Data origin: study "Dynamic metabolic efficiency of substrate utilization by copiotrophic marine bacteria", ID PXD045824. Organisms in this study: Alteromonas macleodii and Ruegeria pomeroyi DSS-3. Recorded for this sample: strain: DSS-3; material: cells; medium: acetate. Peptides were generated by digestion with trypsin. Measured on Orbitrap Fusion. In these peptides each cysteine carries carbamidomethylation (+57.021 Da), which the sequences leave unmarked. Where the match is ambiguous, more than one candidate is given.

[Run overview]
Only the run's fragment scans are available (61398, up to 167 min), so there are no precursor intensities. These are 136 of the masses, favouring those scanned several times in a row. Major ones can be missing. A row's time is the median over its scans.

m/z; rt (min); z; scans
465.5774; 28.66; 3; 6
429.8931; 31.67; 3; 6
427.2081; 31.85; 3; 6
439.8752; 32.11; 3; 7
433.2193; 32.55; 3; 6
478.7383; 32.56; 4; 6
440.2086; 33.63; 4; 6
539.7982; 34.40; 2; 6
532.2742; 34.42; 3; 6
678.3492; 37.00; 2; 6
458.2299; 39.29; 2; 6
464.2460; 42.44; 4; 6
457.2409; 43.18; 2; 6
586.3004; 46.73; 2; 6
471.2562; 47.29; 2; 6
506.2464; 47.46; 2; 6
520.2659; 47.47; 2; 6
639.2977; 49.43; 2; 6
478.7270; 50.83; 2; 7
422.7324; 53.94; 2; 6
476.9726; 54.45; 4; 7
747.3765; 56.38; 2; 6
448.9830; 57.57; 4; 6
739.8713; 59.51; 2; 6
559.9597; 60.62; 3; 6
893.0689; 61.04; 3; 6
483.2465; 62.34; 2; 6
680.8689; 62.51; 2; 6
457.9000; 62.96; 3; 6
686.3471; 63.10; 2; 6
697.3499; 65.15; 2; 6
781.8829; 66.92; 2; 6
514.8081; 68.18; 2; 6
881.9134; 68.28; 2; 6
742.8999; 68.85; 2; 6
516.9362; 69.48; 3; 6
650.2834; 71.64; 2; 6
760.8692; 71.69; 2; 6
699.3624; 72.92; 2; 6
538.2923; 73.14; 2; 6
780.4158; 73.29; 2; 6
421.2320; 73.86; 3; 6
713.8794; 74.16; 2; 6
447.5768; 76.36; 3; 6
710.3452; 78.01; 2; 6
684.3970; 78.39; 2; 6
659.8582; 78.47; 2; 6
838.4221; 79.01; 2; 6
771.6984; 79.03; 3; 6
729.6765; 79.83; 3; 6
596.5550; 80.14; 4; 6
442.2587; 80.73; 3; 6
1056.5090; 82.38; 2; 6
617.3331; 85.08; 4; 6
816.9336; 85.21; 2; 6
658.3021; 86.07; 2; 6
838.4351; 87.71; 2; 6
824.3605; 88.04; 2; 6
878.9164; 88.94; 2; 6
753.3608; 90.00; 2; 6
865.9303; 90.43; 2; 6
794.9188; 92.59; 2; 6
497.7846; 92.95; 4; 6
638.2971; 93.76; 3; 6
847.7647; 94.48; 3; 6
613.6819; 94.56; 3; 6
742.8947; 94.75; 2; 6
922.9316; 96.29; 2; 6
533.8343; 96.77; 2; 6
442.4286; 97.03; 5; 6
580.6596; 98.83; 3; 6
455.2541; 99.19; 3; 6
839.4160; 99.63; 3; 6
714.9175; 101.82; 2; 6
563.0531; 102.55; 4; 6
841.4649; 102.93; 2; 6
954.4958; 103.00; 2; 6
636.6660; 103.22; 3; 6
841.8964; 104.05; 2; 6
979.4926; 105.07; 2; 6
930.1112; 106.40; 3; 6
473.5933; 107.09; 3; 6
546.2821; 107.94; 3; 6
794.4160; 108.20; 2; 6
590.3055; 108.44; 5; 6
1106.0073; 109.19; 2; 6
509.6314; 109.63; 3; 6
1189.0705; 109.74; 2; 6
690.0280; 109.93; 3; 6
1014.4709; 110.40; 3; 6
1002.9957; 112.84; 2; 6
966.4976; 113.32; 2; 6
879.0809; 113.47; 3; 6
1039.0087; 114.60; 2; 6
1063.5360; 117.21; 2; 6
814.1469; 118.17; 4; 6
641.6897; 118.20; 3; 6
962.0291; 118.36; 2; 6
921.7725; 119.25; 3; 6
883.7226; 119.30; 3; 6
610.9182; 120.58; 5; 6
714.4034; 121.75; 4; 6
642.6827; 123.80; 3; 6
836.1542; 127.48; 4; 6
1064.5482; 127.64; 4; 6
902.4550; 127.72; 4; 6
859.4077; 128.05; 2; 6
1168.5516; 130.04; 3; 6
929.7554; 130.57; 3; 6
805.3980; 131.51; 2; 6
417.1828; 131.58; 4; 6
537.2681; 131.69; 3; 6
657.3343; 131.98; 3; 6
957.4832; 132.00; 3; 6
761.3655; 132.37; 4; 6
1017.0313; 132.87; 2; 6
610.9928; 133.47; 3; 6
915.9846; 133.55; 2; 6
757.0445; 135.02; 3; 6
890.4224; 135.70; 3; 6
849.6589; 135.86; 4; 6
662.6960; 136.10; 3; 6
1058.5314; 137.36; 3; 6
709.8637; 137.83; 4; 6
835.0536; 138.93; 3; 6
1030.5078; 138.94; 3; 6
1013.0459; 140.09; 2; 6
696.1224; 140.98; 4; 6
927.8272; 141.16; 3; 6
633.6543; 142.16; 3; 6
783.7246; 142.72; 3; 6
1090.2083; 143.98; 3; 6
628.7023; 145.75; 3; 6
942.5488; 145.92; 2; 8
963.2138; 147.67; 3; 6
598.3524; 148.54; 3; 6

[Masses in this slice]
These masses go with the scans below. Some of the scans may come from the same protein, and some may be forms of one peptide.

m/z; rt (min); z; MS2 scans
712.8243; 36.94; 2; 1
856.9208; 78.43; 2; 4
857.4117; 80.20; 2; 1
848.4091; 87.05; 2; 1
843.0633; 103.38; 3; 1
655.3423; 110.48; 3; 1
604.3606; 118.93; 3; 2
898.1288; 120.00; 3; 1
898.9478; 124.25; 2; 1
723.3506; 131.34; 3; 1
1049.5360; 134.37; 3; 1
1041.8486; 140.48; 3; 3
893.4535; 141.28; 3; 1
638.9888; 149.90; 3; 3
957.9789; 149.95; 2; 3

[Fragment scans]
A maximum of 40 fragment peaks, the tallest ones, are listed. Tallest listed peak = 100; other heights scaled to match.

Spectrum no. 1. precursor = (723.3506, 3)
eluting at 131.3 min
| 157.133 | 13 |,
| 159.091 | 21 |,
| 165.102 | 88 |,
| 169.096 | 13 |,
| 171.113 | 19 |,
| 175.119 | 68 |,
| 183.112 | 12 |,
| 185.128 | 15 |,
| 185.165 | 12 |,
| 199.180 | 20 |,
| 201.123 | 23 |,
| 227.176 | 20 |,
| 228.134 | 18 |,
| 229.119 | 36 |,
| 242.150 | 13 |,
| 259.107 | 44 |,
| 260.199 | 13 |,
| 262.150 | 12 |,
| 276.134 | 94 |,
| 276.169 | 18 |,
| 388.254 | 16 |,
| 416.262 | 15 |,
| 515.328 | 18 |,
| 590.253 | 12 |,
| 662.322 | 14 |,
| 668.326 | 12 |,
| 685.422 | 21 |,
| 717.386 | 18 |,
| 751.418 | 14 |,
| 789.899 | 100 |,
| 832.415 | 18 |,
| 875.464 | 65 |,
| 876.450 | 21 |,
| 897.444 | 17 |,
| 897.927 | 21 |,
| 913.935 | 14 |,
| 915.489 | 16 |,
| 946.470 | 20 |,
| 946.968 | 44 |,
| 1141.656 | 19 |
Proposed peptide: unidentified

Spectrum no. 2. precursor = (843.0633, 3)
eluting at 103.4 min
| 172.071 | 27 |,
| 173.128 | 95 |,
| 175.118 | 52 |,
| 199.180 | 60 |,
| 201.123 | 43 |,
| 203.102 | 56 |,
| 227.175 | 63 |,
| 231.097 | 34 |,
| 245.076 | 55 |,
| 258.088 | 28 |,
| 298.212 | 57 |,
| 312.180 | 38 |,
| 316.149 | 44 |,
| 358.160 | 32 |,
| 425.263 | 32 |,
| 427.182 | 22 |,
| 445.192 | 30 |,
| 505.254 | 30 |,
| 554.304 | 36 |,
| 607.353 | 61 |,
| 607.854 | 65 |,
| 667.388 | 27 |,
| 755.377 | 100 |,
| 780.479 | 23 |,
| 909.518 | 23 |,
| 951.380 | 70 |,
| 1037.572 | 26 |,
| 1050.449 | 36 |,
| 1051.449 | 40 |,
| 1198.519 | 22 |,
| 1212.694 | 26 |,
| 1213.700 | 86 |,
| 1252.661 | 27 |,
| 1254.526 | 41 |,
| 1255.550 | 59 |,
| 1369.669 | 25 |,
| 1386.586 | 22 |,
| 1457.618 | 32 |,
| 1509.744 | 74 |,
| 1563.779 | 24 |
Proposed peptide: SLDELEMAEPCSQQELLEIHR (prob. 99%)
Fragment assignments: 175.118 -> y1+; 312.180 -> y2+; 425.263 -> y3+; 554.304 -> y4+; 667.388 -> y5+; 780.479 -> y6+; 909.518 -> y7+; 1037.572 -> y8+; 1252.661 -> y10+; 1509.744 -> y12+; 755.377 -> y12++; 201.123 -> b2+; 316.149 -> b3+; 445.192 -> b4+; 427.182 -> b4-H2O+; 173.128 -> a2+; 358.160 -> LDE internal
Probably mixed in: LIAMGFVSEDDAMGAR (2+, m/z 841.90): 227.175 -> b2+; 298.212 -> b3+; 505.254 -> y5+; 951.380 -> y9+; 1050.449 -> y10+

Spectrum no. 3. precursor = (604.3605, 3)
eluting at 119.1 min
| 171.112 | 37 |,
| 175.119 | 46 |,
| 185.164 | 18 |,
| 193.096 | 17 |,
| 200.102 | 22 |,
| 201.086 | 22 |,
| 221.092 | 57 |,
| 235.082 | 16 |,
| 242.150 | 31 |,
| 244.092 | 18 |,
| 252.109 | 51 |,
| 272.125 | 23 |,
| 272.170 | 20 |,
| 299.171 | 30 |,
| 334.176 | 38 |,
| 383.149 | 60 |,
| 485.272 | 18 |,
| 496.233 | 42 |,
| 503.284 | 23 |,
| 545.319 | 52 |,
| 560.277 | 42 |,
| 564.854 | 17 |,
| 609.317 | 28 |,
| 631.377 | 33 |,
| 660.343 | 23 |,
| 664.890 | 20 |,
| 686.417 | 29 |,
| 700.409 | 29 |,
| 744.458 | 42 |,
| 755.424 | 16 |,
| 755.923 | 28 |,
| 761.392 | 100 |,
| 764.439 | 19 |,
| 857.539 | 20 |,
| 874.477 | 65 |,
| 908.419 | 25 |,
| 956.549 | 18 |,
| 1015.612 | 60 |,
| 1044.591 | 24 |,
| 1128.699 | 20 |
Proposed peptide: no reliable match

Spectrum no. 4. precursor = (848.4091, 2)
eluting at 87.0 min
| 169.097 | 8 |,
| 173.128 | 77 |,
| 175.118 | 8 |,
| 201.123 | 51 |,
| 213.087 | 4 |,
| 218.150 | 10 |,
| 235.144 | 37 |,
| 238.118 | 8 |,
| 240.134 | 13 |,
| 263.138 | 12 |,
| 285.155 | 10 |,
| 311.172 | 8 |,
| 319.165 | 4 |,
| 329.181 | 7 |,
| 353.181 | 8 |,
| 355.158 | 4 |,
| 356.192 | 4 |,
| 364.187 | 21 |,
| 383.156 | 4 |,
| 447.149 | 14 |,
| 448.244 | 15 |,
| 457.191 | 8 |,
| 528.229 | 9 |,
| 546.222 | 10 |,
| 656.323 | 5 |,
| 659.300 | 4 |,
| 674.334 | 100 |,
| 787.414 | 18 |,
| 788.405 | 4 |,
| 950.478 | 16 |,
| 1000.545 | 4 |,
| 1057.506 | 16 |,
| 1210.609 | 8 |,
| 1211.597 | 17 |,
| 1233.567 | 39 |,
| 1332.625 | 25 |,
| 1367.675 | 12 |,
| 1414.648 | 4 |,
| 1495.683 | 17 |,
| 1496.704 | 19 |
Proposed peptide: TVYVN(-nh3)GEYLPETEAK (prob. 70%); else anything else (prob. 30%)
Fragment assignments: 218.150 -> y2+; 448.244 -> y4+; 674.334 -> y6+; 787.414 -> y7+; 950.478 -> y8+; 1233.567 -> y11+; 1332.625 -> y12+; 1495.683 -> y13+; 201.123 -> b2+; 364.187 -> b3+; 329.181 -> y3-H2O+; 656.323 -> y6-H2O+; 173.128 -> a2+; 235.144 -> VY-CO internal; 263.138 -> VY internal; 383.156 -> VN(-nh3)GE internal; 447.149 -> N(-nh3)GEY internal; 457.191 -> PETE internal; 528.229 -> PETEA internal

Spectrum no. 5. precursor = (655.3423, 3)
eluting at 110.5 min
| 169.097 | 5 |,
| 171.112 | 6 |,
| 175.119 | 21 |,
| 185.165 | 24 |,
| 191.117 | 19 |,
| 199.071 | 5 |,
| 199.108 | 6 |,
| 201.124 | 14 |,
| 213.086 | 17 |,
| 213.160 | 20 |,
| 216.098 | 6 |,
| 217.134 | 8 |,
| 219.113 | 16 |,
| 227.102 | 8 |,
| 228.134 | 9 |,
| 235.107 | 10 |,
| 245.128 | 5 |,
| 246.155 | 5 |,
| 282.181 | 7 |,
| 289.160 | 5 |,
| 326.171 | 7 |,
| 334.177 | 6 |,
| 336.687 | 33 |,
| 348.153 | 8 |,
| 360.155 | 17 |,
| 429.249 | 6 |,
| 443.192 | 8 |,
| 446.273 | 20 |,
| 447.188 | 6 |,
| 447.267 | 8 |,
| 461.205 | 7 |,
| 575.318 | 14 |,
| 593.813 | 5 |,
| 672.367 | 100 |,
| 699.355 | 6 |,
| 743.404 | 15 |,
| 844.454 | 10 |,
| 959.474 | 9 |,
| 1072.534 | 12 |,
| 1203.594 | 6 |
Proposed peptide: VLSFVQSPFDTAPETAVR (prob. 99%)
Fragment assignments: 175.119 -> y1+; 446.273 -> y4+; 575.318 -> y5+; 672.367 -> y6+; 336.687 -> y6++; 743.404 -> y7+; 844.454 -> y8+; 959.474 -> y9+; 1203.594 -> y11+; 213.160 -> b2+; 282.181 -> b3-H2O+; 429.249 -> b4-H2O+; 185.165 -> a2+; 169.097 -> AP internal; 171.112 -> AV internal; 199.108 -> PE-CO internal; 201.124 -> LS internal; 216.098 -> QS internal; 217.134 -> PF-CO internal; 227.102 -> PE internal; 228.134 -> VQ internal; 235.107 -> SF internal; 245.128 -> PF internal; 334.177 -> SFV internal; 360.155 -> PFD internal; 447.188 -> SPFD internal; 461.205 -> PFDT internal

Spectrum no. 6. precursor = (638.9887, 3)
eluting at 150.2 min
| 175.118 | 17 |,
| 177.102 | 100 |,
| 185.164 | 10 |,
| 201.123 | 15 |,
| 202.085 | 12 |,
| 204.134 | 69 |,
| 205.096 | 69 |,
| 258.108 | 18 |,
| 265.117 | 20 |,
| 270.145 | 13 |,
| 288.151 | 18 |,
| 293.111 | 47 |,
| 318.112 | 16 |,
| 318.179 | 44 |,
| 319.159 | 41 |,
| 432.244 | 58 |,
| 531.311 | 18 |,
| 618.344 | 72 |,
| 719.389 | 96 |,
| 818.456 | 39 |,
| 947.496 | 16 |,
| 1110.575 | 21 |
Proposed peptide: GFLMADAVYEVTSVLDGK (prob. 99%)
Fragment assignments: 204.134 -> y2+; 319.159 -> y3+; 432.244 -> y4+; 531.311 -> y5+; 618.344 -> y6+; 719.389 -> y7+; 818.456 -> y8+; 947.496 -> y9+; 205.096 -> b2+; 318.179 -> b3+; 177.102 -> a2+; 201.123 -> VT internal; 258.108 -> ADA internal; 265.117 -> YE-CO internal; 293.111 -> YE internal; 318.112 -> MAD internal

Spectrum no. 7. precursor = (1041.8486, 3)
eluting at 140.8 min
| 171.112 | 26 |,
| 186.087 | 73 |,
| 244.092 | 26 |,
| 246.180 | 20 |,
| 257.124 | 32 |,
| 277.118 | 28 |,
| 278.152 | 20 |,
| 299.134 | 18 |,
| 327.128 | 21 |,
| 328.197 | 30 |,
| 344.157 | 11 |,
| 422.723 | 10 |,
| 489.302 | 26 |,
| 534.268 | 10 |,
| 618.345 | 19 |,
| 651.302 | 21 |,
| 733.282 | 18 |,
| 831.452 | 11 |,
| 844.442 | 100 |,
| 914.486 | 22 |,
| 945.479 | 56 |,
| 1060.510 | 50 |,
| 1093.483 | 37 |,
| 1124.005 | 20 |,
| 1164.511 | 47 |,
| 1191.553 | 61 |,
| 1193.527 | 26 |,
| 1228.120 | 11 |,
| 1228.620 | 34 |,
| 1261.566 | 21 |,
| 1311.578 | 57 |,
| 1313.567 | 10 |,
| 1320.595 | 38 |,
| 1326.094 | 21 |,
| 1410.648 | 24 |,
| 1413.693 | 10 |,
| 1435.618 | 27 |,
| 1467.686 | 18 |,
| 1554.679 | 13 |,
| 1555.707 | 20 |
Proposed peptide: GLAGGPDTPPPFHAIATIVFADQNAMNAAMK (prob. 90%)
Fragment assignments: 278.152 -> y2+; 534.268 -> y5+; 1093.483 -> y10+; 1164.511 -> y11+; 1311.578 -> y12+; 1410.648 -> y13+; 1228.120 -> y23++; 171.112 -> b2+; 651.302 -> b8-H2O+; 186.087 -> AGG internal; 257.124 -> NAA internal; 327.128 -> GGPD internal

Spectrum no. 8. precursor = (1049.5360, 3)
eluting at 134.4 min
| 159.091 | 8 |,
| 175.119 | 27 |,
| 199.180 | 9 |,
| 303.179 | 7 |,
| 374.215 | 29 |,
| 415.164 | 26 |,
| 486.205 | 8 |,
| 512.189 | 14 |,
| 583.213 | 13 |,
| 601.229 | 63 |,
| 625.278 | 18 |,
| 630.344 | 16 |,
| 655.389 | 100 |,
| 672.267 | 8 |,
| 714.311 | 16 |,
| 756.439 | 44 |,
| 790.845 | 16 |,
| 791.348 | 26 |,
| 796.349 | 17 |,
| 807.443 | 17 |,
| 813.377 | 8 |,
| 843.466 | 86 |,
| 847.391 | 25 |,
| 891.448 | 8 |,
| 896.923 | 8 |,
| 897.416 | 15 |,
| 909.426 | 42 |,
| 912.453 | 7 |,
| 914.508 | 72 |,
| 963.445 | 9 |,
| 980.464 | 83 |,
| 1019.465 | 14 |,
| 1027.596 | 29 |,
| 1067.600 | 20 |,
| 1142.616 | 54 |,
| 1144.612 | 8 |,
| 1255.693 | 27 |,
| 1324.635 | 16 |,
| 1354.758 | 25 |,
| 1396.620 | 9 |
Proposed peptide: MDHQIGNIAPGMEADLVVLDLASTPAIAQR (prob. 99%)
Fragment assignments: 175.119 -> y1+; 303.179 -> y2+; 374.215 -> y3+; 655.389 -> y6+; 756.439 -> y7+; 843.466 -> y8+; 914.508 -> y9+; 1027.596 -> y10+; 1142.616 -> y11+; 1255.693 -> y12+; 1354.758 -> y13+; 512.189 -> b4+; 625.278 -> b5+; 796.349 -> b7+; 909.426 -> b8+; 980.464 -> b9+; 790.845 -> b15++; 847.391 -> b16++; 896.923 -> b17++; 963.445 -> b9-NH3+; 415.164 -> PGME internal; 486.205 -> PGMEA internal; 601.229 -> PGMEAD internal; 791.348 -> b15++ 13C; 897.416 -> b17++ 13C

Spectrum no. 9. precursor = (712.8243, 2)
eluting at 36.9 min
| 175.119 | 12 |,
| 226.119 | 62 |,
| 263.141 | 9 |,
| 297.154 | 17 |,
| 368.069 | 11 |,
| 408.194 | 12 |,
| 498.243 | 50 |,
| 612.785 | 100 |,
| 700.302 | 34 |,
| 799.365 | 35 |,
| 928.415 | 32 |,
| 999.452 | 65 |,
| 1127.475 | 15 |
Proposed peptide: EAPQAEVSDHGER (prob. 99%)
Fragment assignments: 175.119 -> y1+; 498.243 -> y4+; 700.302 -> y6+; 799.365 -> y7+; 928.415 -> y8+; 999.452 -> y9+; 612.785 -> y11++; 226.119 -> PQ internal; 297.154 -> APQ internal

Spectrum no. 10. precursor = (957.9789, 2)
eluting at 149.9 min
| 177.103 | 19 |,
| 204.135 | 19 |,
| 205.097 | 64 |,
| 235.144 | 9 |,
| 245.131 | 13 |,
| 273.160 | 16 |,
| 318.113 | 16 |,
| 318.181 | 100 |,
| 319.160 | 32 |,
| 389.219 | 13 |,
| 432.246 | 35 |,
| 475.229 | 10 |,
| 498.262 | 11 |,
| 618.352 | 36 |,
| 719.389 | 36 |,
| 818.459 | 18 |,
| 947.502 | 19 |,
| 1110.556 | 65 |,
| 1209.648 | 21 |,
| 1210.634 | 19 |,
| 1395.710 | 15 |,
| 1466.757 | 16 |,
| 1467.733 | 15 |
Same neutral mass as scan 6, at another charge and at about the same time. Shared peaks include that scan's b3+, y2+, y3+, y4+, y6+, y7+, y8+ and y9+.
Proposed peptide: GFLMADAVYEVTSVLDGK (prob. 99%)
Fragment assignments: 204.135 -> y2+; 319.160 -> y3+; 432.246 -> y4+; 618.352 -> y6+; 719.389 -> y7+; 818.459 -> y8+; 947.502 -> y9+; 1110.556 -> y10+; 1209.648 -> y11+; 1395.710 -> y13+; 1466.757 -> y14+; 205.097 -> b2+; 318.181 -> b3+; 177.103 -> a2+; 245.131 -> LM internal; 318.113 -> MAD internal

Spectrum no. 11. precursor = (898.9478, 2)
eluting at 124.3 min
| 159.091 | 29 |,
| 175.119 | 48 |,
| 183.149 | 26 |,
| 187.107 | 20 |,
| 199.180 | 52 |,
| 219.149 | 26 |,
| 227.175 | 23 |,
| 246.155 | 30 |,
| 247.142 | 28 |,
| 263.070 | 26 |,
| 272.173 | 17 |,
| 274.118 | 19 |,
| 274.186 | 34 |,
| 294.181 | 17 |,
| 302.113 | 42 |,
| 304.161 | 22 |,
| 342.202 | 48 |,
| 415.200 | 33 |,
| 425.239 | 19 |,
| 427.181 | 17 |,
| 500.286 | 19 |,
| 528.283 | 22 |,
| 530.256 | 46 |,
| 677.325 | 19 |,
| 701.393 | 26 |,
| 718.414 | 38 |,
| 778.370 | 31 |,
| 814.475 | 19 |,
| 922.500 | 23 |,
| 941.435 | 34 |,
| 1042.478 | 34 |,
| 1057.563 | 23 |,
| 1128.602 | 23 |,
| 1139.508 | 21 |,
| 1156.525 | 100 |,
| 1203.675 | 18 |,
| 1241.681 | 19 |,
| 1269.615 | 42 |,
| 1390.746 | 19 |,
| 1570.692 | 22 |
Proposed peptide: LIDWLNTYTFPEER (prob. 99%)
Fragment assignments: 175.119 -> y1+; 304.161 -> y2+; 530.256 -> y4+; 677.325 -> y5+; 778.370 -> y6+; 941.435 -> y7+; 1042.478 -> y8+; 1156.525 -> y9+; 1269.615 -> y10+; 227.175 -> b2+; 342.202 -> b3+; 528.283 -> b4+; 1139.508 -> y9-NH3+; 199.180 -> a2+; 500.286 -> a4+; 274.118 -> DW-CO internal; 302.113 -> DW internal; 415.200 -> IDW internal; 159.091 -> imm W

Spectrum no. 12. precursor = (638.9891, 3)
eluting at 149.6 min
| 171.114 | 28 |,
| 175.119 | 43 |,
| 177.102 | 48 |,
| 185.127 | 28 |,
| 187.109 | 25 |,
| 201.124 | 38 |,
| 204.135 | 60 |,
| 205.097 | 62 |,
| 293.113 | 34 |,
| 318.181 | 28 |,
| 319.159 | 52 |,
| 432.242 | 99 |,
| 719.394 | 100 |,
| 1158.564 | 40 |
Same precursor as scan 6. The peaks in common include that scan's b2+, b3+, y2+, y3+, y4+ and y7+.
Proposed peptide: GFLMADAVYEVTSVLDGK (prob. 90%)
Fragment assignments: 204.135 -> y2+; 319.159 -> y3+; 432.242 -> y4+; 719.394 -> y7+; 205.097 -> b2+; 318.181 -> b3+; 187.109 -> y2-NH3+; 177.102 -> a2+; 171.114 -> AV internal; 201.124 -> VT internal; 293.113 -> YE internal

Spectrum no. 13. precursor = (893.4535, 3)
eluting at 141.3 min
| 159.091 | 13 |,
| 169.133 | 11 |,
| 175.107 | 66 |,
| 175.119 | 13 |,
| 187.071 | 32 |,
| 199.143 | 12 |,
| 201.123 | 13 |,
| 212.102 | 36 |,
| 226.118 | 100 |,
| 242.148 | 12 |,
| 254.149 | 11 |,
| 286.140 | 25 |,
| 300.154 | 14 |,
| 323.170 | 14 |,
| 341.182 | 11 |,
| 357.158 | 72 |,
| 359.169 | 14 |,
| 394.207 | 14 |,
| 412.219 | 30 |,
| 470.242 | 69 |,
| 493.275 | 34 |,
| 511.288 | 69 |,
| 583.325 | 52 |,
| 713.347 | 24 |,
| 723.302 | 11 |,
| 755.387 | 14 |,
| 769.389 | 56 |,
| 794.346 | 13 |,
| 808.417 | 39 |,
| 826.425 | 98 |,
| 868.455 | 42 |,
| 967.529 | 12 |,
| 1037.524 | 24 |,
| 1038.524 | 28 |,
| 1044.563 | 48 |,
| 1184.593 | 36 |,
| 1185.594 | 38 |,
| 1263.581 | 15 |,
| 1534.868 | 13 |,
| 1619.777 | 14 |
Proposed peptide: ASGPVVSDIPNFYNSAPQM(ox)LIGEVVG as its M+1 isotope (prob. 85%); else anything else (prob. 15%)
Fragment assignments: 175.107 -> y2+; 412.219 -> b5+; 511.288 -> b6+; 713.347 -> b8+; 826.425 -> b9+; 1037.524 -> b11+; 1184.593 -> b12+; 1619.777 -> b16+; 394.207 -> b5-H2O+; 493.275 -> b6-H2O+; 808.417 -> b9-H2O+; 254.149 -> GPV internal; 286.140 -> GEV internal; 300.154 -> IGE internal; 341.182 -> SGPV internal; 359.169 -> PNF internal; 1038.524 -> b11+ 13C; 1185.594 -> b12+ 13C

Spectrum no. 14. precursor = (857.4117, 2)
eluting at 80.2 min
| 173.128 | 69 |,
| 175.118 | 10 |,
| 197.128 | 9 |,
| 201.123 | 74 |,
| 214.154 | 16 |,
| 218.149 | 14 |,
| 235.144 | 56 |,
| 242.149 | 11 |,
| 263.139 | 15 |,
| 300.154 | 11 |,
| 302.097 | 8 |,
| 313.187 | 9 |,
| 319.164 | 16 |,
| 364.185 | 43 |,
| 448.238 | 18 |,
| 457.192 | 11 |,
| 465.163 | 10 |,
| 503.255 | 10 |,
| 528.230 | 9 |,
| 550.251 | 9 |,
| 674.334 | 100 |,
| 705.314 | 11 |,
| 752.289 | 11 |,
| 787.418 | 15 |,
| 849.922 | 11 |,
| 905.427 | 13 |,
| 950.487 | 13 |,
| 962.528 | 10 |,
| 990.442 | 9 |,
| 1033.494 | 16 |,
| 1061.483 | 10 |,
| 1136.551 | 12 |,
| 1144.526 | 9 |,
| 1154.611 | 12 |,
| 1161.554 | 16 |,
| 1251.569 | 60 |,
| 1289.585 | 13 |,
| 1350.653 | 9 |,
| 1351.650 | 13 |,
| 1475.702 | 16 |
Proposed peptide: TVYVN(deam)GEYLPETEAK (prob. 99%)
Fragment assignments: 218.149 -> y2+; 448.238 -> y4+; 674.334 -> y6+; 787.418 -> y7+; 950.487 -> y8+; 1136.551 -> y10+; 1251.569 -> y11+; 1350.653 -> y12+; 201.123 -> b2+; 364.185 -> b3+; 173.128 -> a2+; 235.144 -> VY-CO internal; 263.139 -> VY internal; 302.097 -> N(deam)GE internal; 457.192 -> PETE internal; 465.163 -> N(deam)GEY internal; 528.230 -> PETEA internal; 1351.650 -> y12+ 13C

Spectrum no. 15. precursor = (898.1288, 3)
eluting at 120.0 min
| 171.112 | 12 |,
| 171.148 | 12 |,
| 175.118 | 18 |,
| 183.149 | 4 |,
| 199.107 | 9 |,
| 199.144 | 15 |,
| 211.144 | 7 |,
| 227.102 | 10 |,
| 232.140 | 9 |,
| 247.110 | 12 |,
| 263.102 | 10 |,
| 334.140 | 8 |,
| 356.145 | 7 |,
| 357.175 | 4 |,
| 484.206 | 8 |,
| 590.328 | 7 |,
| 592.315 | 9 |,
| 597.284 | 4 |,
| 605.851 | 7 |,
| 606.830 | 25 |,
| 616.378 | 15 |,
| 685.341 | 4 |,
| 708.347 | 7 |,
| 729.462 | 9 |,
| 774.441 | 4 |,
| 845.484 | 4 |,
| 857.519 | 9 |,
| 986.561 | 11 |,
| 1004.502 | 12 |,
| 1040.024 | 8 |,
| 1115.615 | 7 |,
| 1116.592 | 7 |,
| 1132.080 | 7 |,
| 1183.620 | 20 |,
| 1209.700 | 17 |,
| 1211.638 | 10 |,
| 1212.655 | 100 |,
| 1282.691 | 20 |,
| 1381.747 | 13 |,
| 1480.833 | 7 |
Proposed peptide: no peptide assigned

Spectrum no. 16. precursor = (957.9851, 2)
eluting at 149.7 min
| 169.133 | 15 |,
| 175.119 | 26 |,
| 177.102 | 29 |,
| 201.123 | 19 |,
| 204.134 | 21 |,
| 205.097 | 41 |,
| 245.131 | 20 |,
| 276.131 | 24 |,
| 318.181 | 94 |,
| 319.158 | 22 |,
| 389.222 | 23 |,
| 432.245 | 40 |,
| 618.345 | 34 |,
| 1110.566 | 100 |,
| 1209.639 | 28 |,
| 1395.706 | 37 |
The same neutral mass as scan 12, at another charge and at about the same time. Shared peaks include that scan's b2+, b3+, y2+, y3+ and y4+.
Proposed peptide: GFLMADAVYEVTSVLDGK (prob. 90%)
Fragment assignments: 204.134 -> y2+; 319.158 -> y3+; 432.245 -> y4+; 618.345 -> y6+; 1110.566 -> y10+; 1209.639 -> y11+; 1395.706 -> y13+; 205.097 -> b2+; 318.181 -> b3+; 177.102 -> a2+; 201.123 -> VT internal; 245.131 -> LM internal

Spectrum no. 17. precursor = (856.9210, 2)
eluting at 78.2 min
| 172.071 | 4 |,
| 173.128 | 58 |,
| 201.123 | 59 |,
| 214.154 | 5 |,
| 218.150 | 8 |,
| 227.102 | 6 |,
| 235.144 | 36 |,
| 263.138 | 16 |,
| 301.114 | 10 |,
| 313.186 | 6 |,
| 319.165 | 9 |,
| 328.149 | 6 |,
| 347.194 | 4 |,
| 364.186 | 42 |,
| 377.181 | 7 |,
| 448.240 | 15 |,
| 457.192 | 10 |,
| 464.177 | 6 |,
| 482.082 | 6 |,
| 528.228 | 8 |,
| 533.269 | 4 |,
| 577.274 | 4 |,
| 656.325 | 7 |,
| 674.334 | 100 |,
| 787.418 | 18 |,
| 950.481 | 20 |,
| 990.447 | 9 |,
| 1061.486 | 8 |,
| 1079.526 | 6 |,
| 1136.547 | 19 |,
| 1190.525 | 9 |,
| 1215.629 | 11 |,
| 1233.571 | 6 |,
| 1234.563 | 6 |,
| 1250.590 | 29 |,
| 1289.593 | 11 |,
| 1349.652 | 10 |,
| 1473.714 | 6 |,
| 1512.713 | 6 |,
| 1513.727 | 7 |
Against scan 14, the neutral mass is about 0.98 Da lighter. The peaks in common include that scan's b2+, b3+, y2+, y4+, y6+, y7+ and y8+. Moved by the same mass: scan 14's y11+ to 1250.590, y12+ to 1349.652.
Proposed peptide: TVYVNGEYLPETEAK (prob. 99%)
Fragment assignments: 218.150 -> y2+; 347.194 -> y3+; 448.240 -> y4+; 577.274 -> y5+; 674.334 -> y6+; 787.418 -> y7+; 950.481 -> y8+; 1079.526 -> y9+; 1250.590 -> y11+; 1349.652 -> y12+; 1512.713 -> y13+; 201.123 -> b2+; 364.186 -> b3+; 1136.547 -> b10+; 656.325 -> y6-H2O+; 1233.571 -> y11-NH3+; 173.128 -> a2+; 172.071 -> NG internal; 227.102 -> PE internal; 235.144 -> VY-CO internal; 263.138 -> VY internal; 301.114 -> NGE internal; 328.149 -> PET internal; 377.181 -> YVN internal; 457.192 -> PETE internal; 464.177 -> NGEY internal; 528.228 -> PETEA internal; 1513.727 -> y13+ 13C

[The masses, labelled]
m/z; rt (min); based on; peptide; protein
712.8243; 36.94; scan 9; EAPQAEVSDHGER; Guanine deaminase (Q5LP92)
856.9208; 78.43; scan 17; TVYVNGEYLPETEAK; Probable branched-chain-amino-acid aminotransferase (Q5LMF9)
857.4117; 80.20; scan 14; TVYVN(deam)GEYLPETEAK; Probable branched-chain-amino-acid aminotransferase (Q5LMF9)
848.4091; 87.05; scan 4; TVYVN(-nh3)GEYLPETEAK (uncertain); Probable branched-chain-amino-acid aminotransferase (Q5LMF9), if the peptide is right
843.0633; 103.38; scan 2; SLDELEMAEPCSQQELLEIHR; Probable branched-chain-amino-acid aminotransferase (Q5LMF9)
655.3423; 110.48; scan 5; VLSFVQSPFDTAPETAVR; Guanine deaminase (Q5LP92)
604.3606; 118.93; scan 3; unlabelled; -
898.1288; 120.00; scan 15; unlabelled; -
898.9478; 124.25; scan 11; LIDWLNTYTFPEER; Guanine deaminase (Q5LP92)
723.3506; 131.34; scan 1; unlabelled; -
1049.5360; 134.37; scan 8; MDHQIGNIAPGMEADLVVLDLASTPAIAQR; Guanine deaminase (Q5LP92)
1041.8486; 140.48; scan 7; GLAGGPDTPPPFHAIATIVFADQNAMNAAMK; EthD domain-containing protein (Q5LXA1)
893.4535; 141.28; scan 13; ASGPVVSDIPNFYNSAPQM(ox)LIGEVVG as its M+1 isotope; EthD domain-containing protein (Q5LXA1)
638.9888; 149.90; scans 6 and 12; GFLMADAVYEVTSVLDGK; Probable branched-chain-amino-acid aminotransferase (Q5LMF9)
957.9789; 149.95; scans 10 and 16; GFLMADAVYEVTSVLDGK; Probable branched-chain-amino-acid aminotransferase (Q5LMF9)

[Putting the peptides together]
- Scans 2, 6, 10, 12, 14, 16 and 17: 3 peptides of Probable branched-chain-amino-acid aminotransferase (SPO3604, Q5LMF9). These scans cover residues 4-18, 25-42 and 56-76 of its 286 residues. Scan 4 may belong here too.
- Scans 5, 8, 9 and 11: 4 peptides of Guanine deaminase (SPO2956, Q5LP92). These scans cover residues 11-28, 52-64, 90-103 and 365-394 of its 427 residues.
- Scans 7 and 13: 2 peptides of EthD domain-containing protein (SPO0315, Q5LXA1). These scans cover residues 46-102 of its 102 residues.